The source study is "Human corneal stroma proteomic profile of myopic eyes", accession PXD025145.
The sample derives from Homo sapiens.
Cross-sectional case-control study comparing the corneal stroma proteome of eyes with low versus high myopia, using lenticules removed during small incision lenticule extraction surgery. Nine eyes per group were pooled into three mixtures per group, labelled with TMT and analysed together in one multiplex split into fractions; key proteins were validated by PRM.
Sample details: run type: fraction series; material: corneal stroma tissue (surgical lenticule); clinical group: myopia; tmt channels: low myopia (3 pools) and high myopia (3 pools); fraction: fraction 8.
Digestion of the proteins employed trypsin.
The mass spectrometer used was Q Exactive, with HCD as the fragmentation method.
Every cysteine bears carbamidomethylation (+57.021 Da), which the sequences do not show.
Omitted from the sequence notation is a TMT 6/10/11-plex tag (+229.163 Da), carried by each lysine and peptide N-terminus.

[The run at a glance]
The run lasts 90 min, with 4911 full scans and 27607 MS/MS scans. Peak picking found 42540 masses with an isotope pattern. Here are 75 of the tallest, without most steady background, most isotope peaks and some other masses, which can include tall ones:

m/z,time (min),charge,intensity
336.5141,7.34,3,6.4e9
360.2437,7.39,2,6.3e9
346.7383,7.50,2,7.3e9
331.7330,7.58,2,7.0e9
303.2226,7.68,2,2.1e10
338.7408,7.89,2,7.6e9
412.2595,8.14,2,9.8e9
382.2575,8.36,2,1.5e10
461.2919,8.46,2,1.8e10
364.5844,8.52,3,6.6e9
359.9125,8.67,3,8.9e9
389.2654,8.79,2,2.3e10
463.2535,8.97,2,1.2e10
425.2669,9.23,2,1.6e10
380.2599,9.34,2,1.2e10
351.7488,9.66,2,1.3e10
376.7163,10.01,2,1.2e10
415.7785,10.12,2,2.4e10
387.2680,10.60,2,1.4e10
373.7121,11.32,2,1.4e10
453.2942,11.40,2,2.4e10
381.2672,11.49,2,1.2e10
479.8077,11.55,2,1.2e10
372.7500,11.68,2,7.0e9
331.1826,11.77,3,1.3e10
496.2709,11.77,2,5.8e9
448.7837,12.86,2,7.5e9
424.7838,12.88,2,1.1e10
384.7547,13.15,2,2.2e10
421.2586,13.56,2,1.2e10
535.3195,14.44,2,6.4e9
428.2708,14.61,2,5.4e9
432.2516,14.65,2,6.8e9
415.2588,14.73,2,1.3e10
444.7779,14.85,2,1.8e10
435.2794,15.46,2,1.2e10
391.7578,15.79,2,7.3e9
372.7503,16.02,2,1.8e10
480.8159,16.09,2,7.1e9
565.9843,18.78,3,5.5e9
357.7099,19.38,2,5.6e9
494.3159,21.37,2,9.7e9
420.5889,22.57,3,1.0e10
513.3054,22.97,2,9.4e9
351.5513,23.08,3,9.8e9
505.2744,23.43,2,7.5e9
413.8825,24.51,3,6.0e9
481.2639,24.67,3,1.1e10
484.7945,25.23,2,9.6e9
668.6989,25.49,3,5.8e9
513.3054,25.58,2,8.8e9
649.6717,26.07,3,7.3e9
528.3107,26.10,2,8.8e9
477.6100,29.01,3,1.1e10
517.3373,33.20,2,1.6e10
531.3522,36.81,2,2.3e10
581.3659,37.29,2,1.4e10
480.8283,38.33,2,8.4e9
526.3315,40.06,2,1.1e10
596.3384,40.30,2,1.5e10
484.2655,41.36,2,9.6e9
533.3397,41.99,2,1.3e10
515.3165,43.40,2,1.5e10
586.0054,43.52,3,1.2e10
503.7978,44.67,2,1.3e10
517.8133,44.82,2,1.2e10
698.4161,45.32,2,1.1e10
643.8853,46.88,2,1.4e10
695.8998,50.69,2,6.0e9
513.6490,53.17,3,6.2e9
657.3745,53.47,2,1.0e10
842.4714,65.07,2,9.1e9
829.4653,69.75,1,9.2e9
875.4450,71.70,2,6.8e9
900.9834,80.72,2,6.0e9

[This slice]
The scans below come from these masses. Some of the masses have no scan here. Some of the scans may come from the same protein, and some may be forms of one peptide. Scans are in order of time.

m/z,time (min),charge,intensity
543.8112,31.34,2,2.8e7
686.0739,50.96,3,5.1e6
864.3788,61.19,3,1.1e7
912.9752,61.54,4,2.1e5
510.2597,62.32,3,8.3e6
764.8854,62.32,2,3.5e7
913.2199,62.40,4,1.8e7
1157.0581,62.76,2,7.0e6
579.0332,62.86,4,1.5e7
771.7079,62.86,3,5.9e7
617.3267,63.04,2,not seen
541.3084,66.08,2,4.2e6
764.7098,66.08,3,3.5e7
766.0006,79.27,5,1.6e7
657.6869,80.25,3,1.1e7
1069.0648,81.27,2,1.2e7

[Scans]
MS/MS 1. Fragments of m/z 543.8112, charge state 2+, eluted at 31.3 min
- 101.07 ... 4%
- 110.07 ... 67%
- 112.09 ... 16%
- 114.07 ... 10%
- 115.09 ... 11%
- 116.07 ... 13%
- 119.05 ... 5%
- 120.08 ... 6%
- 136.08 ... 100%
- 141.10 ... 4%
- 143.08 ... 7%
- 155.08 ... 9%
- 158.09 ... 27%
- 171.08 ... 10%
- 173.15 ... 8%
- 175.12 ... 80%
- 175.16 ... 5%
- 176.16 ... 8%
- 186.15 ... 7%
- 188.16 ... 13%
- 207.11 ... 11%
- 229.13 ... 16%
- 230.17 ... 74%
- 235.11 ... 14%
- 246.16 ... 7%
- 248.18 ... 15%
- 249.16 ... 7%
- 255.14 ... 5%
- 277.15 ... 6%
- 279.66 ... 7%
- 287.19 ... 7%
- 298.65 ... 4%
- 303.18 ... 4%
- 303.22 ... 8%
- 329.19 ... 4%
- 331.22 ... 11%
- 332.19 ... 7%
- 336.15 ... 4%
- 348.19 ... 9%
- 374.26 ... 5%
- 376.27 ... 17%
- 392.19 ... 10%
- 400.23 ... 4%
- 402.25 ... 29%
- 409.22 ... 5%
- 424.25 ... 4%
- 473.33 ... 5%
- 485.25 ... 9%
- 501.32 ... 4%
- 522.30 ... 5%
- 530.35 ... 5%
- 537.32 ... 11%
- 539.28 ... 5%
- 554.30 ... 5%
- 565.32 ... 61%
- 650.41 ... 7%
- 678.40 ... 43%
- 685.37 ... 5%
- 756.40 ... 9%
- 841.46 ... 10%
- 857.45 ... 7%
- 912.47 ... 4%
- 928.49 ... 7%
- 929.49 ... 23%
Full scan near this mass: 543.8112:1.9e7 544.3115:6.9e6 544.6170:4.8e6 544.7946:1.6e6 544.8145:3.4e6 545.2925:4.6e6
Sequence: TAYLYAR
Confidence: 0.98
Source protein: Opticin (OPTC, Q9UBM4)
Marked peaks: 136.08 [Imm-Y], 175.12 [y(1)], 230.17 [cleaved tag], 565.32 [b(3)], 678.40 [b(4)], 402.25 [b(2)], 158.09 [y(1)-NH3], 229.13 [y(2)-NH3], 112.09 [Imm-R-NH3], 235.11 [internal-AY], 331.22 [b(1)], 537.32 [a(3)], 207.11 [internal-AY-CO], 392.19 [y(3)-NH3], 841.46 [b(5)], 348.19 [internal-AYL], 756.40 [y(6)], 303.22 [a(1)], 249.16 [internal-YL-CO], 650.41 [a(4)], 246.16 [y(2)], 277.15 [internal-YL], 374.26 [a(2)], 409.22 [y(3)], 522.30 [y(4)], 685.37 [y(5)]

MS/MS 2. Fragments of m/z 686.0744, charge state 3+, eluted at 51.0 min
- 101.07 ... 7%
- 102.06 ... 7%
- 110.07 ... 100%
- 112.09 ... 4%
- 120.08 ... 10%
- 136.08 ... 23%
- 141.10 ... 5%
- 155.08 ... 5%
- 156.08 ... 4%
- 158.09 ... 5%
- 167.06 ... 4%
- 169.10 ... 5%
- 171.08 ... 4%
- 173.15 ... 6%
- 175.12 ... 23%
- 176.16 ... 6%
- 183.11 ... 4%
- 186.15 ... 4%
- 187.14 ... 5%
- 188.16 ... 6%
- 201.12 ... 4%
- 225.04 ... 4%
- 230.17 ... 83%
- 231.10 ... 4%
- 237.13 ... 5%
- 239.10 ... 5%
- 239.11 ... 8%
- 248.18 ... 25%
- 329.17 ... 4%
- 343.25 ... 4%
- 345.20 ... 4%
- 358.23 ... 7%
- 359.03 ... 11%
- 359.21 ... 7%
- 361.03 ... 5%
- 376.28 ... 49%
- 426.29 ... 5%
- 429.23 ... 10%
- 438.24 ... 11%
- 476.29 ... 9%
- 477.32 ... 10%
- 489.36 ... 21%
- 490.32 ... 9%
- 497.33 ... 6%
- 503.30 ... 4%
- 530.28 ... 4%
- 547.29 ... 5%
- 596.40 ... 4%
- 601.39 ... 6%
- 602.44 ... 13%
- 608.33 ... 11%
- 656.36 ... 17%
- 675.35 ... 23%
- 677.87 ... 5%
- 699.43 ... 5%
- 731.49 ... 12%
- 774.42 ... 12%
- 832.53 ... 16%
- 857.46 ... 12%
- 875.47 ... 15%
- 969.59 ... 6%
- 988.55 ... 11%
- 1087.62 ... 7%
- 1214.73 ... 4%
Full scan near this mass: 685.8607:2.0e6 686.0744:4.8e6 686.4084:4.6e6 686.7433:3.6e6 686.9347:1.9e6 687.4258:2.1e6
Sequence: ETSQVTLVHTEILK
Confidence: 0.99
Source protein: ATP-binding cassette sub-family A member 6 (ABCA6, Q8N139)
Marked peaks: 110.07 [Imm-H], 230.17 [cleaved tag], 376.28 [y(1)], 675.35 [b(4)], 489.36 [y(2)], 832.53 [y(5)], 875.47 [b(6)], 602.44 [y(3)], 774.42 [b(5)], 731.49 [y(4)], 857.46 [b(6)-H2O], 988.55 [b(7)], 476.29 [y(6)-H2O 2+], 239.11 [internal-HT], 101.07 [Imm-Q], 1087.62 [b(8)], 359.21 [b(1)], 102.06 [Imm-E], 969.59 [y(6)], 547.29 [b(3)], 237.13 [internal-VH], 231.10 [internal-TE], 183.11 [internal-VT-H2O], 201.12 [internal-VT]

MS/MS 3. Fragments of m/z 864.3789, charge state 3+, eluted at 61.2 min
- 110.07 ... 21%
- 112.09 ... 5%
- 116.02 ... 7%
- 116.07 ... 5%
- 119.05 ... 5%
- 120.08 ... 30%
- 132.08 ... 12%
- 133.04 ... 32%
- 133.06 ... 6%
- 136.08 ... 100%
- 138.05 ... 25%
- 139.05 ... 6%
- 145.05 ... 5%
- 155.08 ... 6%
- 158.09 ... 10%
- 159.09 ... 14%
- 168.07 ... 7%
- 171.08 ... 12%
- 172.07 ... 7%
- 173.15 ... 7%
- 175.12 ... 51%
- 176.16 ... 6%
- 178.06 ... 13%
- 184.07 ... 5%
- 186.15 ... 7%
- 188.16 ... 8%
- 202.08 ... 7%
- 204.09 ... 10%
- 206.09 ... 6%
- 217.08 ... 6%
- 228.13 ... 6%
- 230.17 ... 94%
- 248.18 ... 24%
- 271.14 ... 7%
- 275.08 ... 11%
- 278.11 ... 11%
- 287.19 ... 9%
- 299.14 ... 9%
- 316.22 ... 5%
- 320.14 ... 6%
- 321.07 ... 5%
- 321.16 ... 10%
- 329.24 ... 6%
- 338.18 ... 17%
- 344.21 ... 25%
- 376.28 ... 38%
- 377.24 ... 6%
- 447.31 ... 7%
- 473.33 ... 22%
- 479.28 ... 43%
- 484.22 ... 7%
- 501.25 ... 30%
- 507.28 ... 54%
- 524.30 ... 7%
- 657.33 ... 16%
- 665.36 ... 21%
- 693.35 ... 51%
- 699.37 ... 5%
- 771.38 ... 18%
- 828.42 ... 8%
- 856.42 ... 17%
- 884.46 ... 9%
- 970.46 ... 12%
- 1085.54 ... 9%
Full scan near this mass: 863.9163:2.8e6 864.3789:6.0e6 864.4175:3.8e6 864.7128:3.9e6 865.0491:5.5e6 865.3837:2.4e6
Sequence: GGYWYNCCTDSNLNGVYYR
Confidence: 0.99
Source protein: Angiopoietin-related protein 7 (ANGPTL7, O43827)
Marked peaks: 136.08 [Imm-Y], 230.17 [cleaved tag], 507.28 [b(3)], 175.12 [y(1)], 693.35 [b(4)], 479.28 [a(3)], 133.04 [Imm-C(cam)], 501.25 [y(3)], 344.21 [b(2)], 665.36 [a(4)], 771.38 [y(6)], 338.18 [y(2)], 856.42 [b(5)], 657.33 [y(5)], 159.09 [Imm-W], 970.46 [b(6)], 275.08 [internal-NC], 278.11 [internal-YN], 158.09 [y(1)-NH3], 321.16 [y(2)-NH3], 1085.54 [y(9)], 287.19 [b(1)], 884.46 [y(7)], 828.42 [a(5)], 172.07 [internal-NG], 271.14 [internal-NGV], 202.08 [internal-SN], 484.22 [y(3)-NH3], 228.13 [internal-NL], 217.08 [internal-TD], 316.22 [a(2)], 112.09 [Imm-R-NH3], 184.07 [internal-SN-H2O], 321.07 [internal-CC]

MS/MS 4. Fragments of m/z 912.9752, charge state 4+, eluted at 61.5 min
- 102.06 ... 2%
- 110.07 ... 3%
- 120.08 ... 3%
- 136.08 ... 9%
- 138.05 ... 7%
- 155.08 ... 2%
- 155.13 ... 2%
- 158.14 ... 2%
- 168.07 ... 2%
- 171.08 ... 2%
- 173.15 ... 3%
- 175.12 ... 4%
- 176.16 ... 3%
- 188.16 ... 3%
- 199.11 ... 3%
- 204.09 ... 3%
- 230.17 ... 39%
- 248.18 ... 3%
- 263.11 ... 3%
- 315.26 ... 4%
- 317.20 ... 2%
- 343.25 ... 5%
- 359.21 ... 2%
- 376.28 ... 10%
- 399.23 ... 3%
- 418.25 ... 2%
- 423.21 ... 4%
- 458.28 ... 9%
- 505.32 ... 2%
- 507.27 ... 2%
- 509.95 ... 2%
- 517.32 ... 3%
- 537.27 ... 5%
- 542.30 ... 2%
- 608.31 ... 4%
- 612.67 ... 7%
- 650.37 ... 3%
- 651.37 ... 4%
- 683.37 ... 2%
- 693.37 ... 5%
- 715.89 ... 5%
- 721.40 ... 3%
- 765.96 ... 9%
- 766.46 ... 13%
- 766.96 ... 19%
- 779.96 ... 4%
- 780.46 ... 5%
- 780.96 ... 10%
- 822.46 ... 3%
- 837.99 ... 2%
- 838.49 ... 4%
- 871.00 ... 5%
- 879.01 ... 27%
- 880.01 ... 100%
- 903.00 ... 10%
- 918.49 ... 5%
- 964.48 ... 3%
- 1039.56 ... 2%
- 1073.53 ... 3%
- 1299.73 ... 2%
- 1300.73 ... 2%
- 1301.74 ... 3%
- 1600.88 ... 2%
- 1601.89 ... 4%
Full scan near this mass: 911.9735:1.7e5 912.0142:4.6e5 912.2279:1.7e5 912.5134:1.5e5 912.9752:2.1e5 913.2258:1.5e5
Sequence: RPSCDIDKPPPNIELTGNGYNELTGQFR picked at isotope +2
Confidence: 0.85
Source protein: Complement component C7 (C7, P10643)
Marked peaks: 230.17 [cleaved tag], 136.08 [Imm-Y], 612.67 [b(12) 3+], 715.89 [b(8) 2+], 537.27 [b(7) 2+], 918.49 [b(12) 2+], 693.37 [b(14) 3+], 608.31 [y(5)], 175.12 [y(1)], 423.21 [b(5) 2+], 1073.53 [b(7)], 650.37 [b(13) 3+], 120.08 [Imm-F], 721.40 [y(6)], 964.48 [y(8)], 509.95 [b(9) 3+], 507.27 [y(4)], 542.30 [b(10) 3+], 1039.56 [b(14) 2+], 102.06 [Imm-E]

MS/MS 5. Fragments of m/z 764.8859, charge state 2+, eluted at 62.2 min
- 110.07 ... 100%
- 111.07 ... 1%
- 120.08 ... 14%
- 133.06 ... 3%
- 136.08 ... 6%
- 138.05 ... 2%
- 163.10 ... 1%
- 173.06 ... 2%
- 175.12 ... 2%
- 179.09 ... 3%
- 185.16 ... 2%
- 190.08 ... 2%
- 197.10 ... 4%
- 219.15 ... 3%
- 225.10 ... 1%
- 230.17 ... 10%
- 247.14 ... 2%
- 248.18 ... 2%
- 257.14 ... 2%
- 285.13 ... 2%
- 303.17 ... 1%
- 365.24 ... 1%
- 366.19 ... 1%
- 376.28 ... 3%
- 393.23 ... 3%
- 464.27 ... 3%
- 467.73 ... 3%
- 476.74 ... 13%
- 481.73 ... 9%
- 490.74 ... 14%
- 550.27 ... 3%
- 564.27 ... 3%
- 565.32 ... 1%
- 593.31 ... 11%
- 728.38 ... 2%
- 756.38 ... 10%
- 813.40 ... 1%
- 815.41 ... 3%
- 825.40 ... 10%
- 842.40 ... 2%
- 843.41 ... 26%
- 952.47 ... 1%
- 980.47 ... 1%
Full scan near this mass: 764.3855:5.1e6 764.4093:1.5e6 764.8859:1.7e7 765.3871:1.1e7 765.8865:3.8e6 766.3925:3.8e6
Sequence: YAEYSHFVLGN
Confidence: 0.99
Source protein: Angiopoietin-related protein 7 (ANGPTL7, O43827)
Marked peaks: 110.07 [Imm-H], 843.41 [b(5)], 490.74 [b(6) 2+], 120.08 [Imm-F], 593.31 [b(3)], 825.40 [b(5)-H2O], 756.38 [b(4)], 230.17 [cleaved tag], 481.73 [b(6)-H2O 2+], 136.08 [Imm-Y], 197.10 [internal-SH-CO], 133.06 [y(1)], 464.27 [b(2)], 393.23 [b(1)], 219.15 [internal-FV-CO], 815.41 [a(5)], 564.27 [b(7) 2+], 190.08 [y(2)], 257.14 [internal-HF-CO], 247.14 [internal-FV], 728.38 [a(4)], 285.13 [internal-HF], 173.06 [y(2)-NH3], 565.32 [a(3)], 980.47 [b(6)], 225.10 [internal-SH], 365.24 [a(1)], 952.47 [a(6)], 303.17 [y(3)]

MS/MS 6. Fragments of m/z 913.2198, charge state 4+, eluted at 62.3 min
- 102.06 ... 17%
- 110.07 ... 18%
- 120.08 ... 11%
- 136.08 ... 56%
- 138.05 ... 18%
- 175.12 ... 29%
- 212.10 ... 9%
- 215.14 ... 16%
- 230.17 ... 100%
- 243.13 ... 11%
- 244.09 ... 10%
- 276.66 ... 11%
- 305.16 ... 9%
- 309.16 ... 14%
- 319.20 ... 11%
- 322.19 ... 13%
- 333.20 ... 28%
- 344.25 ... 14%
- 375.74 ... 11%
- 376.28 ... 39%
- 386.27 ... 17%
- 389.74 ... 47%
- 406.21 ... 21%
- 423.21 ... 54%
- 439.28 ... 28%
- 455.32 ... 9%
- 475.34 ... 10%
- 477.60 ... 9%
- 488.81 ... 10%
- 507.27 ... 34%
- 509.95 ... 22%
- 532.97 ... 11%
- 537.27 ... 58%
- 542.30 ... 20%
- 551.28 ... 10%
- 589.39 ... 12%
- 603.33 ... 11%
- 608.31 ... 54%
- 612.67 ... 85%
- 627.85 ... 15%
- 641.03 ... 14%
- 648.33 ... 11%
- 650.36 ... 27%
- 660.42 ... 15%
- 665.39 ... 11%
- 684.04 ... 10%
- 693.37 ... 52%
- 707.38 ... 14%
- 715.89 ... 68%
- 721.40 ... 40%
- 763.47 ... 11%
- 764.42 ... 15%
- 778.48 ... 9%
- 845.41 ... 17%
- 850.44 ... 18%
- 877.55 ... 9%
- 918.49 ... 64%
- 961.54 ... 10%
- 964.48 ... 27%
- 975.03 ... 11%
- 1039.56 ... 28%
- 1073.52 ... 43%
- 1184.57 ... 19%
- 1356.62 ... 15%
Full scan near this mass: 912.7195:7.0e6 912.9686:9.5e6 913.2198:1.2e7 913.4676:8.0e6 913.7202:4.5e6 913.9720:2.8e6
Sequence: RPSCDIDKPPPNIELTGN[+0.9840]GYNELTGQFR picked at isotope +2
Confidence: 0.90
Source protein: Complement component C7 (C7, P10643)
Marked peaks: 230.17 [cleaved tag], 612.67 [b(12) 3+], 715.89 [b(8) 2+], 918.49 [b(12) 2+], 537.27 [b(7) 2+], 136.08 [Imm-Y], 423.21 [b(5) 2+], 608.31 [y(5)], 693.37 [b(14) 3+], 1073.52 [b(7)], 721.40 [y(6)], 507.27 [y(4)], 175.12 [y(1)], 1039.56 [b(14) 2+], 650.36 [b(13) 3+], 964.48 [y(8)], 509.95 [b(9) 3+], 406.21 [internal-PPPN], 542.30 [b(10) 3+], 1184.57 [y(10)], 850.44 [y(7)], 102.06 [Imm-E], 845.41 [b(5)], 386.27 [b(1)], 215.14 [internal-LT], 1356.62 [y(12)], 764.42 [b(9) 2+], 309.16 [internal-PPN], 707.38 [b(8)-NH3 2+], 322.19 [y(2)], 648.33 [internal-PPPNIE], 243.13 [internal-IE], 120.08 [Imm-F], 975.03 [b(13) 2+], 551.28 [internal-PPNIE], 244.09 [internal-NE], 305.16 [y(2)-NH3], 455.32 [internal-KP], 477.60 [b(8) 3+], 212.10 [internal-PN]

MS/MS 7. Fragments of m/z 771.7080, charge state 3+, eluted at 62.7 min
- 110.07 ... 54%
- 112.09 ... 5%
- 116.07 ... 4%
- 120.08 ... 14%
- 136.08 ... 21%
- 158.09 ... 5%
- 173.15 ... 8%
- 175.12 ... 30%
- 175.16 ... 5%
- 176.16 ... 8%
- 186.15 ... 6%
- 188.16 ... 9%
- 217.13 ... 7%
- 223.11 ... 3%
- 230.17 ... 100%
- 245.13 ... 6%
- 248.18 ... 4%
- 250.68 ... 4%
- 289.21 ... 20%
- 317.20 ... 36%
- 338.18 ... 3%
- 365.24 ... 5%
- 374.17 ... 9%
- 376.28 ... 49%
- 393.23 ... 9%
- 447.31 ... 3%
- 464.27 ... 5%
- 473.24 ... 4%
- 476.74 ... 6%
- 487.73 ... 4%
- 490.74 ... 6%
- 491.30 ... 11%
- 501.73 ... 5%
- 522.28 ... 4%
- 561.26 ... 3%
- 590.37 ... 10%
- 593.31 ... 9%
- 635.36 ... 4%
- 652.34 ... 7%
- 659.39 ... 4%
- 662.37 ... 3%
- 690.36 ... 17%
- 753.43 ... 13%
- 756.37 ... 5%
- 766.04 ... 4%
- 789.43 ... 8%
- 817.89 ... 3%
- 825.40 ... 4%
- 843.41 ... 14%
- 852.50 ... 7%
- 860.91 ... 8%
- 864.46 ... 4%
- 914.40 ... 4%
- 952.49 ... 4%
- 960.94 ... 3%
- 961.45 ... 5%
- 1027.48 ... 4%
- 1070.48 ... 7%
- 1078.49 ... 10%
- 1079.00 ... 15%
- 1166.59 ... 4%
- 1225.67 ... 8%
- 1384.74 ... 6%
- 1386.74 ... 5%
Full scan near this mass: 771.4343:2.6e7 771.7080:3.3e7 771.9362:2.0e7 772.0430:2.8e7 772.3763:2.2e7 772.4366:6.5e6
Compared with scan 5, the neutral mass is about 784.34 Da heavier. Recurring here: that scan's b(1), b(2), b(3), b(4), b(5) and b(6) 2+.
Sequence: YAEYSHFVLGNELNSYR with a sodium ion in place of a proton (+21.982 Da); the site is not settled
Confidence: 0.90
Source protein: Angiopoietin-related protein 7 (ANGPTL7, O43827)
Marked peaks: 230.17 [cleaved tag], 110.07 [Imm-H], 175.12 [y(1)], 136.08 [Imm-Y], 120.08 [Imm-F], 843.41 [b(5)], 393.23 [b(1)], 593.31 [b(3)], 860.91 [y(14) 2+], 652.34 [y(5)], 1070.48 [y(9)-NH3], 490.74 [b(6) 2+], 112.09 [Imm-R-NH3], 464.27 [b(2)], 756.37 [b(4)], 158.09 [y(1)-NH3], 365.24 [a(1)], 961.45 [y(16) 2+ iso1], 766.04 [precursor-NH3 3+], 825.40 [b(5)-H2O], 338.18 [y(2)], 960.94 [y(16) 2+]

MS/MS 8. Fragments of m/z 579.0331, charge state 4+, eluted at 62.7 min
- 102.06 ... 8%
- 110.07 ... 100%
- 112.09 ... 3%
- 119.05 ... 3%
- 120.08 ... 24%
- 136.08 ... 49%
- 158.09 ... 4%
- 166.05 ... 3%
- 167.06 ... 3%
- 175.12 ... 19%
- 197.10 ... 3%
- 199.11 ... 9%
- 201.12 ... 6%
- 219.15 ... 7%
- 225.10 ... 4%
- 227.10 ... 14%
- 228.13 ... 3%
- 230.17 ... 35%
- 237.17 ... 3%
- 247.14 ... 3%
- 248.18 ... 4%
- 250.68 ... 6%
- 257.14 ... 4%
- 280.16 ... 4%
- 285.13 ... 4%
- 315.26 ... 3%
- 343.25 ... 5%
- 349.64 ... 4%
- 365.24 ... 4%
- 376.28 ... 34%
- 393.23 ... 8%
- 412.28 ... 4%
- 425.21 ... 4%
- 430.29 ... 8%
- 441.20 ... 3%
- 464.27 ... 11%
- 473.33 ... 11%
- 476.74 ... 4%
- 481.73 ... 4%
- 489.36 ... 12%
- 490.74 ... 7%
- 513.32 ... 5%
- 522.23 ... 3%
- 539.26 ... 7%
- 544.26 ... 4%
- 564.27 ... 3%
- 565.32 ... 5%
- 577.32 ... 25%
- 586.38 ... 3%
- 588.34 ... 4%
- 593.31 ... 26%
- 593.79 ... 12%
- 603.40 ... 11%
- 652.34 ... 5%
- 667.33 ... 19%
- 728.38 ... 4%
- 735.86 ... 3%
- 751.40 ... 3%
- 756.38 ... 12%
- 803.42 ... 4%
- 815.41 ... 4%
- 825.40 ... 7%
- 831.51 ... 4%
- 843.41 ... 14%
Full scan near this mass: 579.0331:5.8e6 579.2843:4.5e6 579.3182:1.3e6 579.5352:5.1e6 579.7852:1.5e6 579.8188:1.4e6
Same neutral mass as scan 7, in a different charge state and at about the same time. The peaks in common include scan 7's b(1), b(2), b(3), b(4), b(5), b(6) 2+, y(1) and y(5).
Sequence: YAEYSHFVLGNELNSYR with a sodium ion in place of a proton (+21.982 Da) (unlocalised)
Confidence: 0.90
Source protein: Angiopoietin-related protein 7 (ANGPTL7, O43827)
Marked peaks: 110.07 [Imm-H], 136.08 [Imm-Y], 230.17 [cleaved tag], 593.31 [b(3)], 120.08 [Imm-F], 175.12 [y(1)], 667.33 [y(11) 2+], 843.41 [b(5)], 593.79 [y(10) 2+], 756.38 [b(4)], 464.27 [b(2)], 393.23 [b(1)], 102.06 [Imm-E], 219.15 [internal-FV-CO], 825.40 [b(5)-H2O], 490.74 [b(6) 2+], 539.26 [y(4)], 652.34 [y(5)], 565.32 [a(3)], 544.26 [y(9) 2+], 158.09 [y(1)-NH3], 285.13 [internal-HF], 481.73 [b(6)-H2O 2+], 728.38 [a(4)], 225.10 [internal-SH], 257.14 [internal-HF-CO], 425.21 [y(3)], 815.41 [a(5)], 365.24 [a(1)], 112.09 [Imm-R-NH3], 522.23 [y(4)-NH3], 735.86 [y(12) 2+], 228.13 [internal-LN], 247.14 [internal-FV], 564.27 [b(7) 2+], 197.10 [internal-SH-CO]

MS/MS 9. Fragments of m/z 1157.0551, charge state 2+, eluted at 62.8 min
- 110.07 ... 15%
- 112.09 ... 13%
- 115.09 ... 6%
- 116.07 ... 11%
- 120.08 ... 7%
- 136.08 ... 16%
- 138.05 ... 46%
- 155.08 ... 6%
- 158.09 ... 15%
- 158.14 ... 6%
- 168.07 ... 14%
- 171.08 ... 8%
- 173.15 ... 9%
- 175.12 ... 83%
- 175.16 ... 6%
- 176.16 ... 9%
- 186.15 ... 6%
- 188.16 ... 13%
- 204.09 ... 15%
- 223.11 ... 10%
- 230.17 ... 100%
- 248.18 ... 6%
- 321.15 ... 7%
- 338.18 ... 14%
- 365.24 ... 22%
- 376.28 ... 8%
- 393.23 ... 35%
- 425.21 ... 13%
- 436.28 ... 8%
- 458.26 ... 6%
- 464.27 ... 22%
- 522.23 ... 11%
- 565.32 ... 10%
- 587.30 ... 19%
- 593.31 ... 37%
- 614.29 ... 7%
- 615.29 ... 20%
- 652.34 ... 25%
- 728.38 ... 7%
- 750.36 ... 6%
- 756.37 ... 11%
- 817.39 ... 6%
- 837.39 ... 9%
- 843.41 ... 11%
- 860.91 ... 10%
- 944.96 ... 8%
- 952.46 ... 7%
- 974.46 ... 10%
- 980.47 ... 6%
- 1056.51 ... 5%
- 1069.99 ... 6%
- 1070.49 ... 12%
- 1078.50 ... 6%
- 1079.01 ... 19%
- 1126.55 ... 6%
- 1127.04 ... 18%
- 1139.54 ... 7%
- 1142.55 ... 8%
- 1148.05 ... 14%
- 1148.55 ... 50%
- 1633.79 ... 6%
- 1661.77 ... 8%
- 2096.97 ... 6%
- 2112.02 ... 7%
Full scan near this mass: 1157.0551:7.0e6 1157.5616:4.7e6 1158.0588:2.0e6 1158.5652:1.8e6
Sequence: unassigned

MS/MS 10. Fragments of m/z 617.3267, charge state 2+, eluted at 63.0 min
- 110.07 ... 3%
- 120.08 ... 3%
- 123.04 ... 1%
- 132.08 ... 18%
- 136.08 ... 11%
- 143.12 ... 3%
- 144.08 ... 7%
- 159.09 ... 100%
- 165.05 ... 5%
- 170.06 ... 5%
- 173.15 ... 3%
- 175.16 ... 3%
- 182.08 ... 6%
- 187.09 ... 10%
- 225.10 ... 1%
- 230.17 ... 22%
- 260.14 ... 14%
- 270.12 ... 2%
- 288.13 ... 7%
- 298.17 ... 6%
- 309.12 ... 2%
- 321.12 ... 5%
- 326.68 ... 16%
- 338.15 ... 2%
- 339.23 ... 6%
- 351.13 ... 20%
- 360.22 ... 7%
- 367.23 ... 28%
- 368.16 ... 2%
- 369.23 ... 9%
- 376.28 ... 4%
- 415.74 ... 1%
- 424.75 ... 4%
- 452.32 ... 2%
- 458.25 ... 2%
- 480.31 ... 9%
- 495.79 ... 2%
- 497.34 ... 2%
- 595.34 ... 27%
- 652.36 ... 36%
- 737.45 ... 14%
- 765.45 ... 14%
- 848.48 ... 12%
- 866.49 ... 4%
Sequence: HLDGITWY
Confidence: 0.99
Source protein: Angiopoietin-related protein 7 (ANGPTL7, O43827)
Marked peaks: 159.09 [Imm-W], 652.36 [b(4)], 367.23 [b(1)], 595.34 [b(3)], 230.17 [cleaved tag], 326.68 [b(4) 2+], 260.14 [internal-TW-CO], 737.45 [a(5)], 765.45 [b(5)], 848.48 [b(6)-H2O], 136.08 [Imm-Y], 480.31 [b(2)], 288.13 [internal-TW], 339.23 [a(1)], 182.08 [y(1)], 424.75 [b(6)-H2O 2+], 866.49 [b(6)], 110.07 [Imm-H], 452.32 [a(2)], 270.12 [internal-TW-H2O], 368.16 [y(2)]

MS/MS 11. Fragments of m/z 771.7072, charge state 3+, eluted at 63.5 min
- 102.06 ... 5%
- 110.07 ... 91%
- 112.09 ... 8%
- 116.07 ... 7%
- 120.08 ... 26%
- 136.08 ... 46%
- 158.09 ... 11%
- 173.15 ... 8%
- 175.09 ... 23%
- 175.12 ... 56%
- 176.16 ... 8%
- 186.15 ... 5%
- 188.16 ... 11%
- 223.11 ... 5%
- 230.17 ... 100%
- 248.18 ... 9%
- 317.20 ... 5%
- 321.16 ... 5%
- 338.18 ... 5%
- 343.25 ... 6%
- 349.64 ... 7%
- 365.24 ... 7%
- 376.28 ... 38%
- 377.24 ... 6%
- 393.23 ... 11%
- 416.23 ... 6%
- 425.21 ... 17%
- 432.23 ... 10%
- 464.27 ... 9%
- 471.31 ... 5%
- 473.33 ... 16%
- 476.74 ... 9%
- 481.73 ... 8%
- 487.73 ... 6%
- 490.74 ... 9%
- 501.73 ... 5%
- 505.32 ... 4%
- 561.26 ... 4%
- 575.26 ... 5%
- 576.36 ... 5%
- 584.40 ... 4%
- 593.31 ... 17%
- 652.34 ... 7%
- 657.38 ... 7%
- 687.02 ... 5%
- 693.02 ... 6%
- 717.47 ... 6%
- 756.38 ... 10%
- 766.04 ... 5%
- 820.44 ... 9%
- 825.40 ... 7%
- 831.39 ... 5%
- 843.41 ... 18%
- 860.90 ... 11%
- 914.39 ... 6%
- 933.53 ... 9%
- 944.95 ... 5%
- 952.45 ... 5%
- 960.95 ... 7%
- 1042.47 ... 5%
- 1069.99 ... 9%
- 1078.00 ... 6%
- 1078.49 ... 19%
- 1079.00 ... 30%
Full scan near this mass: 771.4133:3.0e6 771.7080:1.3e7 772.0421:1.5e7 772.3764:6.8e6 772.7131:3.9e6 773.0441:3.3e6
The same neutral mass and time as scan 8, whose b(2), b(3), b(4), b(5), b(6) 2+, y(3) and y(5) are here too. So this is probably the same peptide, though this scan can't settle it alone.
Sequence: unknown

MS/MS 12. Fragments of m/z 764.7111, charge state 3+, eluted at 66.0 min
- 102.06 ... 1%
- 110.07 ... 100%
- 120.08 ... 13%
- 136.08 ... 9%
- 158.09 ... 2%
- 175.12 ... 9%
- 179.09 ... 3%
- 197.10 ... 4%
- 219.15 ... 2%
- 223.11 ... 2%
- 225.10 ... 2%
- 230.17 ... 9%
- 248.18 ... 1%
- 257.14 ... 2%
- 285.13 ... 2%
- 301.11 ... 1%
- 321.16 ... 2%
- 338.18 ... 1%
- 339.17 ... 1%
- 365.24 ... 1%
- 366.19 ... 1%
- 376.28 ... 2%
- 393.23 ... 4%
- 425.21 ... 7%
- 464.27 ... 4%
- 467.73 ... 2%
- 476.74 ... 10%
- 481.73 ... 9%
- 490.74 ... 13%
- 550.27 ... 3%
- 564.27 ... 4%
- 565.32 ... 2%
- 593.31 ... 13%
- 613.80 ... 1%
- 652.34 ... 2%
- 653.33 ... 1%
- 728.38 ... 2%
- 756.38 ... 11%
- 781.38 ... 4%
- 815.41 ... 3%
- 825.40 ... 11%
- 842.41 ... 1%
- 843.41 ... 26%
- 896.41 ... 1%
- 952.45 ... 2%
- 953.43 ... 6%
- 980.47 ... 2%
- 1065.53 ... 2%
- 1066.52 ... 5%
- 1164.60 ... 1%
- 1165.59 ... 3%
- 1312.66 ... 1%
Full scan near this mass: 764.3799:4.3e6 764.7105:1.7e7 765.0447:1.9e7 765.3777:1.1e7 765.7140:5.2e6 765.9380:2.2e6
Against scan 7, the neutral mass is about 20.99 Da lighter. The peaks in common include that scan's b(2), b(3), b(4), b(5), b(6) 2+, y(1), y(2) and y(5).
Sequence: YAEYSHFVLGN[+0.9840]ELNSYR
Confidence: 0.90
Could also be: YAEYSHFVLGNELN[+0.9840]SYR, probability 0.05
Positional isomers that this scan does not fully resolve.
Source protein: Angiopoietin-related protein 7 (ANGPTL7, O43827)
Marked peaks (top candidate): 110.07 [Imm-H], 843.41 [b(5)], 593.31 [b(3)], 490.74 [b(6) 2+], 120.08 [Imm-F], 756.38 [b(4)], 825.40 [b(5)-H2O], 136.08 [Imm-Y], 230.17 [cleaved tag], 481.73 [b(6)-H2O 2+], 175.12 [y(1)], 425.21 [y(3)], 953.43 [y(8)], 1066.52 [y(9)], 197.10 [internal-SH-CO], 564.27 [b(7) 2+], 781.38 [y(6)], 393.23 [b(1)], 464.27 [b(2)], 815.41 [a(5)], 1165.59 [y(10)], 158.09 [y(1)-NH3], 728.38 [a(4)], 257.14 [internal-HF-CO], 652.34 [y(5)], 565.32 [a(3)], 321.16 [y(2)-NH3], 285.13 [internal-HF], 980.47 [b(6)], 225.10 [internal-SH], 896.41 [y(7)], 365.24 [a(1)], 338.18 [y(2)], 1312.66 [y(11)], 613.80 [b(8) 2+], 102.06 [Imm-E]

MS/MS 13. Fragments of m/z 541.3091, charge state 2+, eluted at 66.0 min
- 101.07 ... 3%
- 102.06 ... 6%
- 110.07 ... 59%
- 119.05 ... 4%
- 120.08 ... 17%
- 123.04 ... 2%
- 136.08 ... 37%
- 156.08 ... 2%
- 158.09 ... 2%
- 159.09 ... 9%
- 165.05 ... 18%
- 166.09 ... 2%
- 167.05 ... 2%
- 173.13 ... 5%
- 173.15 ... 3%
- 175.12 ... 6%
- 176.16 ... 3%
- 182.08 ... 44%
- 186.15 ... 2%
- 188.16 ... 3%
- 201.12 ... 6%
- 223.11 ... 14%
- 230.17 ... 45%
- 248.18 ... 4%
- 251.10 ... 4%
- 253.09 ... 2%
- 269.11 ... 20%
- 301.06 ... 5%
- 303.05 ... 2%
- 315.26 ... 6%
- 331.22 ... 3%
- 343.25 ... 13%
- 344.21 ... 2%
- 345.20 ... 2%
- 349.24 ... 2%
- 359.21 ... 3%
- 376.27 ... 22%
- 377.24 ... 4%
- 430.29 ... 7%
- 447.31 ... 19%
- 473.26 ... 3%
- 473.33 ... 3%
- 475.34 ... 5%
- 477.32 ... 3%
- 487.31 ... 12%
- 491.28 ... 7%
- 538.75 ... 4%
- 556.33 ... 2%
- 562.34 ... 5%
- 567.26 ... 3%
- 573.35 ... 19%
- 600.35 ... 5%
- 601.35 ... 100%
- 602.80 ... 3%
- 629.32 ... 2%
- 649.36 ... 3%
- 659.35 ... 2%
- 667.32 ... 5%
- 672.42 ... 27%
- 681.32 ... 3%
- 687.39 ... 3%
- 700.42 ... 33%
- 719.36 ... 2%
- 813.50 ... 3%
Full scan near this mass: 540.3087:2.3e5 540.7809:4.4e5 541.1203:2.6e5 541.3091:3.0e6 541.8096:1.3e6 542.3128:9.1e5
Sequence: LSGNVLSY
Confidence: 0.99
Source protein: Complement component C7 (C7, P10643)
Marked peaks: 601.35 [b(4)], 230.17 [cleaved tag], 182.08 [y(1)], 136.08 [Imm-Y], 700.42 [b(5)], 672.42 [a(5)], 269.11 [y(2)], 573.35 [a(4)], 343.25 [b(1)], 487.31 [b(3)], 430.29 [b(2)], 315.26 [a(1)], 201.12 [internal-LS], 173.13 [internal-LS-CO], 251.10 [y(2)-H2O], 813.50 [b(6)]

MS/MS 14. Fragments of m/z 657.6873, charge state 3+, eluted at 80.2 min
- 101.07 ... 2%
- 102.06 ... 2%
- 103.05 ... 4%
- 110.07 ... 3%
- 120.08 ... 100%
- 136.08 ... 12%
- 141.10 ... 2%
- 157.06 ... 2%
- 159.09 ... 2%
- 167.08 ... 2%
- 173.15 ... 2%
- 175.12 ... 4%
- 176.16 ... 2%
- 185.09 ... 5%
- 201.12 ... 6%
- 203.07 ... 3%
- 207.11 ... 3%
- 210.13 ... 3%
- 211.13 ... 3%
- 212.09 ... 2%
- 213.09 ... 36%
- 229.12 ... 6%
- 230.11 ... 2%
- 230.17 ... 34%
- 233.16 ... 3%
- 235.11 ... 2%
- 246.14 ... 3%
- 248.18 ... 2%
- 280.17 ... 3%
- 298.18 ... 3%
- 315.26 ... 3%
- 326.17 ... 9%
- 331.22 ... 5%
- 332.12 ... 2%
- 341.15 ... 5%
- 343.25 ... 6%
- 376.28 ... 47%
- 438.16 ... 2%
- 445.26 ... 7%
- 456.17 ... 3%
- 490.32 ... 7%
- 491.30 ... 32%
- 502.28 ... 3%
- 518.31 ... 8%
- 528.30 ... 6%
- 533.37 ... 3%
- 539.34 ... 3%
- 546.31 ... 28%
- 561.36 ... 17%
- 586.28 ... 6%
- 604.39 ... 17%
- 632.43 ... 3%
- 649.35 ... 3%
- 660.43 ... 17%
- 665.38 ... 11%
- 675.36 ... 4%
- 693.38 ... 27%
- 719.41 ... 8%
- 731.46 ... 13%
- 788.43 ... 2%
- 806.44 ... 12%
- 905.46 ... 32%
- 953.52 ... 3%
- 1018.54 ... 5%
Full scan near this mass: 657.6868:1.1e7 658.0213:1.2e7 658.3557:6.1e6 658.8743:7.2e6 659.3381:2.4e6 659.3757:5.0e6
Sequence: TNTFPDLFSDLDK
Confidence: 0.99
Source protein: ATP-binding cassette sub-family A member 6 (ABCA6, Q8N139)
Marked peaks: 120.08 [Imm-F], 376.28 [y(1)], 213.09 [internal-PD], 230.17 [cleaved tag], 905.46 [b(6)], 491.30 [y(2)], 546.31 [b(3)], 693.38 [b(4)], 604.39 [y(3)], 806.44 [y(5)], 665.38 [a(4)], 326.17 [internal-PDL], 518.31 [a(3)], 719.41 [y(4)], 445.26 [b(2)], 201.12 [internal-DL-CO], 528.30 [b(3)-H2O], 229.12 [internal-DL], 1018.54 [b(7)], 331.22 [b(1)], 185.09 [internal-PD-CO], 675.36 [b(4)-H2O], 207.11 [internal-FS-CO], 953.52 [y(6)], 203.07 [internal-SD], 235.11 [internal-FS], 788.43 [y(5)-H2O]

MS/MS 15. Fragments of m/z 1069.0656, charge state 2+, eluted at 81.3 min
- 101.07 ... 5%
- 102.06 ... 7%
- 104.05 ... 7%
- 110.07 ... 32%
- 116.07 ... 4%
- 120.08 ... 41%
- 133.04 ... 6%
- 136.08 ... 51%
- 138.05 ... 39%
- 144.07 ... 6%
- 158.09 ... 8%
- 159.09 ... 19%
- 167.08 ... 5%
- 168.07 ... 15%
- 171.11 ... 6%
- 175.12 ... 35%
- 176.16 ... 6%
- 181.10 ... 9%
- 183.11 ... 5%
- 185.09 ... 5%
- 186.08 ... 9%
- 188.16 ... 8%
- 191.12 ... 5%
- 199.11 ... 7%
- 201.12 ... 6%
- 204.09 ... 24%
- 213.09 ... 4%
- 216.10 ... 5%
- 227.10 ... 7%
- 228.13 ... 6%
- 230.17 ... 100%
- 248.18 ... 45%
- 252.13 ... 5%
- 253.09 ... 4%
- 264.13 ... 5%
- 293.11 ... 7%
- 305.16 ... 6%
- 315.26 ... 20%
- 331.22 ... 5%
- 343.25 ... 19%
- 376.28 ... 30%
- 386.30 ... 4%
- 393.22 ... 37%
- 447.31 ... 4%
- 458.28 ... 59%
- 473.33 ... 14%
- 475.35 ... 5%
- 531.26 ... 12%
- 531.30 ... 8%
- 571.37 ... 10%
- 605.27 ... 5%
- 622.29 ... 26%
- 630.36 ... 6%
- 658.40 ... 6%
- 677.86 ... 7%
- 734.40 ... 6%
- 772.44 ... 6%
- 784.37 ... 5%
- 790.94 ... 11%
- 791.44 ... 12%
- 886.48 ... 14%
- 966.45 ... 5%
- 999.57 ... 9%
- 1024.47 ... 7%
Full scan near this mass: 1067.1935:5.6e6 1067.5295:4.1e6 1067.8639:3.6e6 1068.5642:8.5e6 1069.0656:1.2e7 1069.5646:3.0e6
Sequence: IDLSNNLISSIDNDAFR picked at isotope +1
Confidence: 0.99
Source protein: Opticin (OPTC, Q9UBM4)
Marked peaks: 230.17 [cleaved tag], 458.28 [b(2)], 120.08 [Imm-F], 393.22 [y(3)], 175.12 [y(1)], 622.29 [y(5)], 315.26 [a(1)], 343.25 [b(1)], 886.48 [b(6)], 571.37 [b(3)], 999.57 [b(7)], 158.09 [y(1)-NH3], 1024.47 [y(9)], 305.16 [y(2)-NH3], 772.44 [b(5)], 658.40 [b(4)], 605.27 [y(5)-NH3]

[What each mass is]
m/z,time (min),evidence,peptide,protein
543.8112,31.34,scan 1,TAYLYAR,OPTC
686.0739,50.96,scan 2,ETSQVTLVHTEILK,ABCA6
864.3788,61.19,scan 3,GGYWYNCCTDSNLNGVYYR,ANGPTL7
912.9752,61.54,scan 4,RPSCDIDKPPPNIELTGNGYNELTGQFR picked at isotope +2,C7
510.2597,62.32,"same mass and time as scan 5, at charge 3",YAEYSHFVLGN,ANGPTL7
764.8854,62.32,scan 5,YAEYSHFVLGN,ANGPTL7
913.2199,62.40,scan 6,RPSCDIDKPPPNIELTGN[+0.9840]GYNELTGQFR picked at isotope +2,C7
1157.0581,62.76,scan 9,unassigned,-
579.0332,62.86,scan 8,YAEYSHFVLGNELNSYR + a sodium ion in place of a proton (+21.982 Da) (site open),ANGPTL7
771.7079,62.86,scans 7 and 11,"YAEYSHFVLGNELNSYR, carrying a sodium ion in place of a proton (+21.982 Da) at an undetermined site",ANGPTL7
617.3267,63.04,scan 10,HLDGITWY,ANGPTL7
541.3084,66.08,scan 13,LSGNVLSY,C7
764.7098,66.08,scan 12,YAEYSHFVLGN[+0.9840]ELNSYR (site uncertain),ANGPTL7
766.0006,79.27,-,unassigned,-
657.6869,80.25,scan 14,TNTFPDLFSDLDK,ABCA6
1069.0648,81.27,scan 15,IDLSNNLISSIDNDAFR picked at isotope +1,OPTC

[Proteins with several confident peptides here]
- Scans 1 and 15: 2 peptides of Opticin (OPTC, Q9UBM4). These scans cover residues 155-161 and 182-198 of its 332 residues.
- Scans 2 and 14: 2 peptides of ATP-binding cassette sub-family A member 6 (ABCA6, Q8N139). These scans cover residues 753-765 and 1516-1529 of its 1617 residues.
- Scans 3, 5, 7, 8, 10 and 12: 4 peptides of Angiopoietin-related protein 7 (ANGPTL7, O43827). These scans cover residues 232-248, 291-309 and 316-323 of its 346 residues.
- Scans 4, 6 and 13: 2 peptides of Complement component C7 (C7, P10643). These scans cover residues 125-152 and 179-186 of its 843 residues.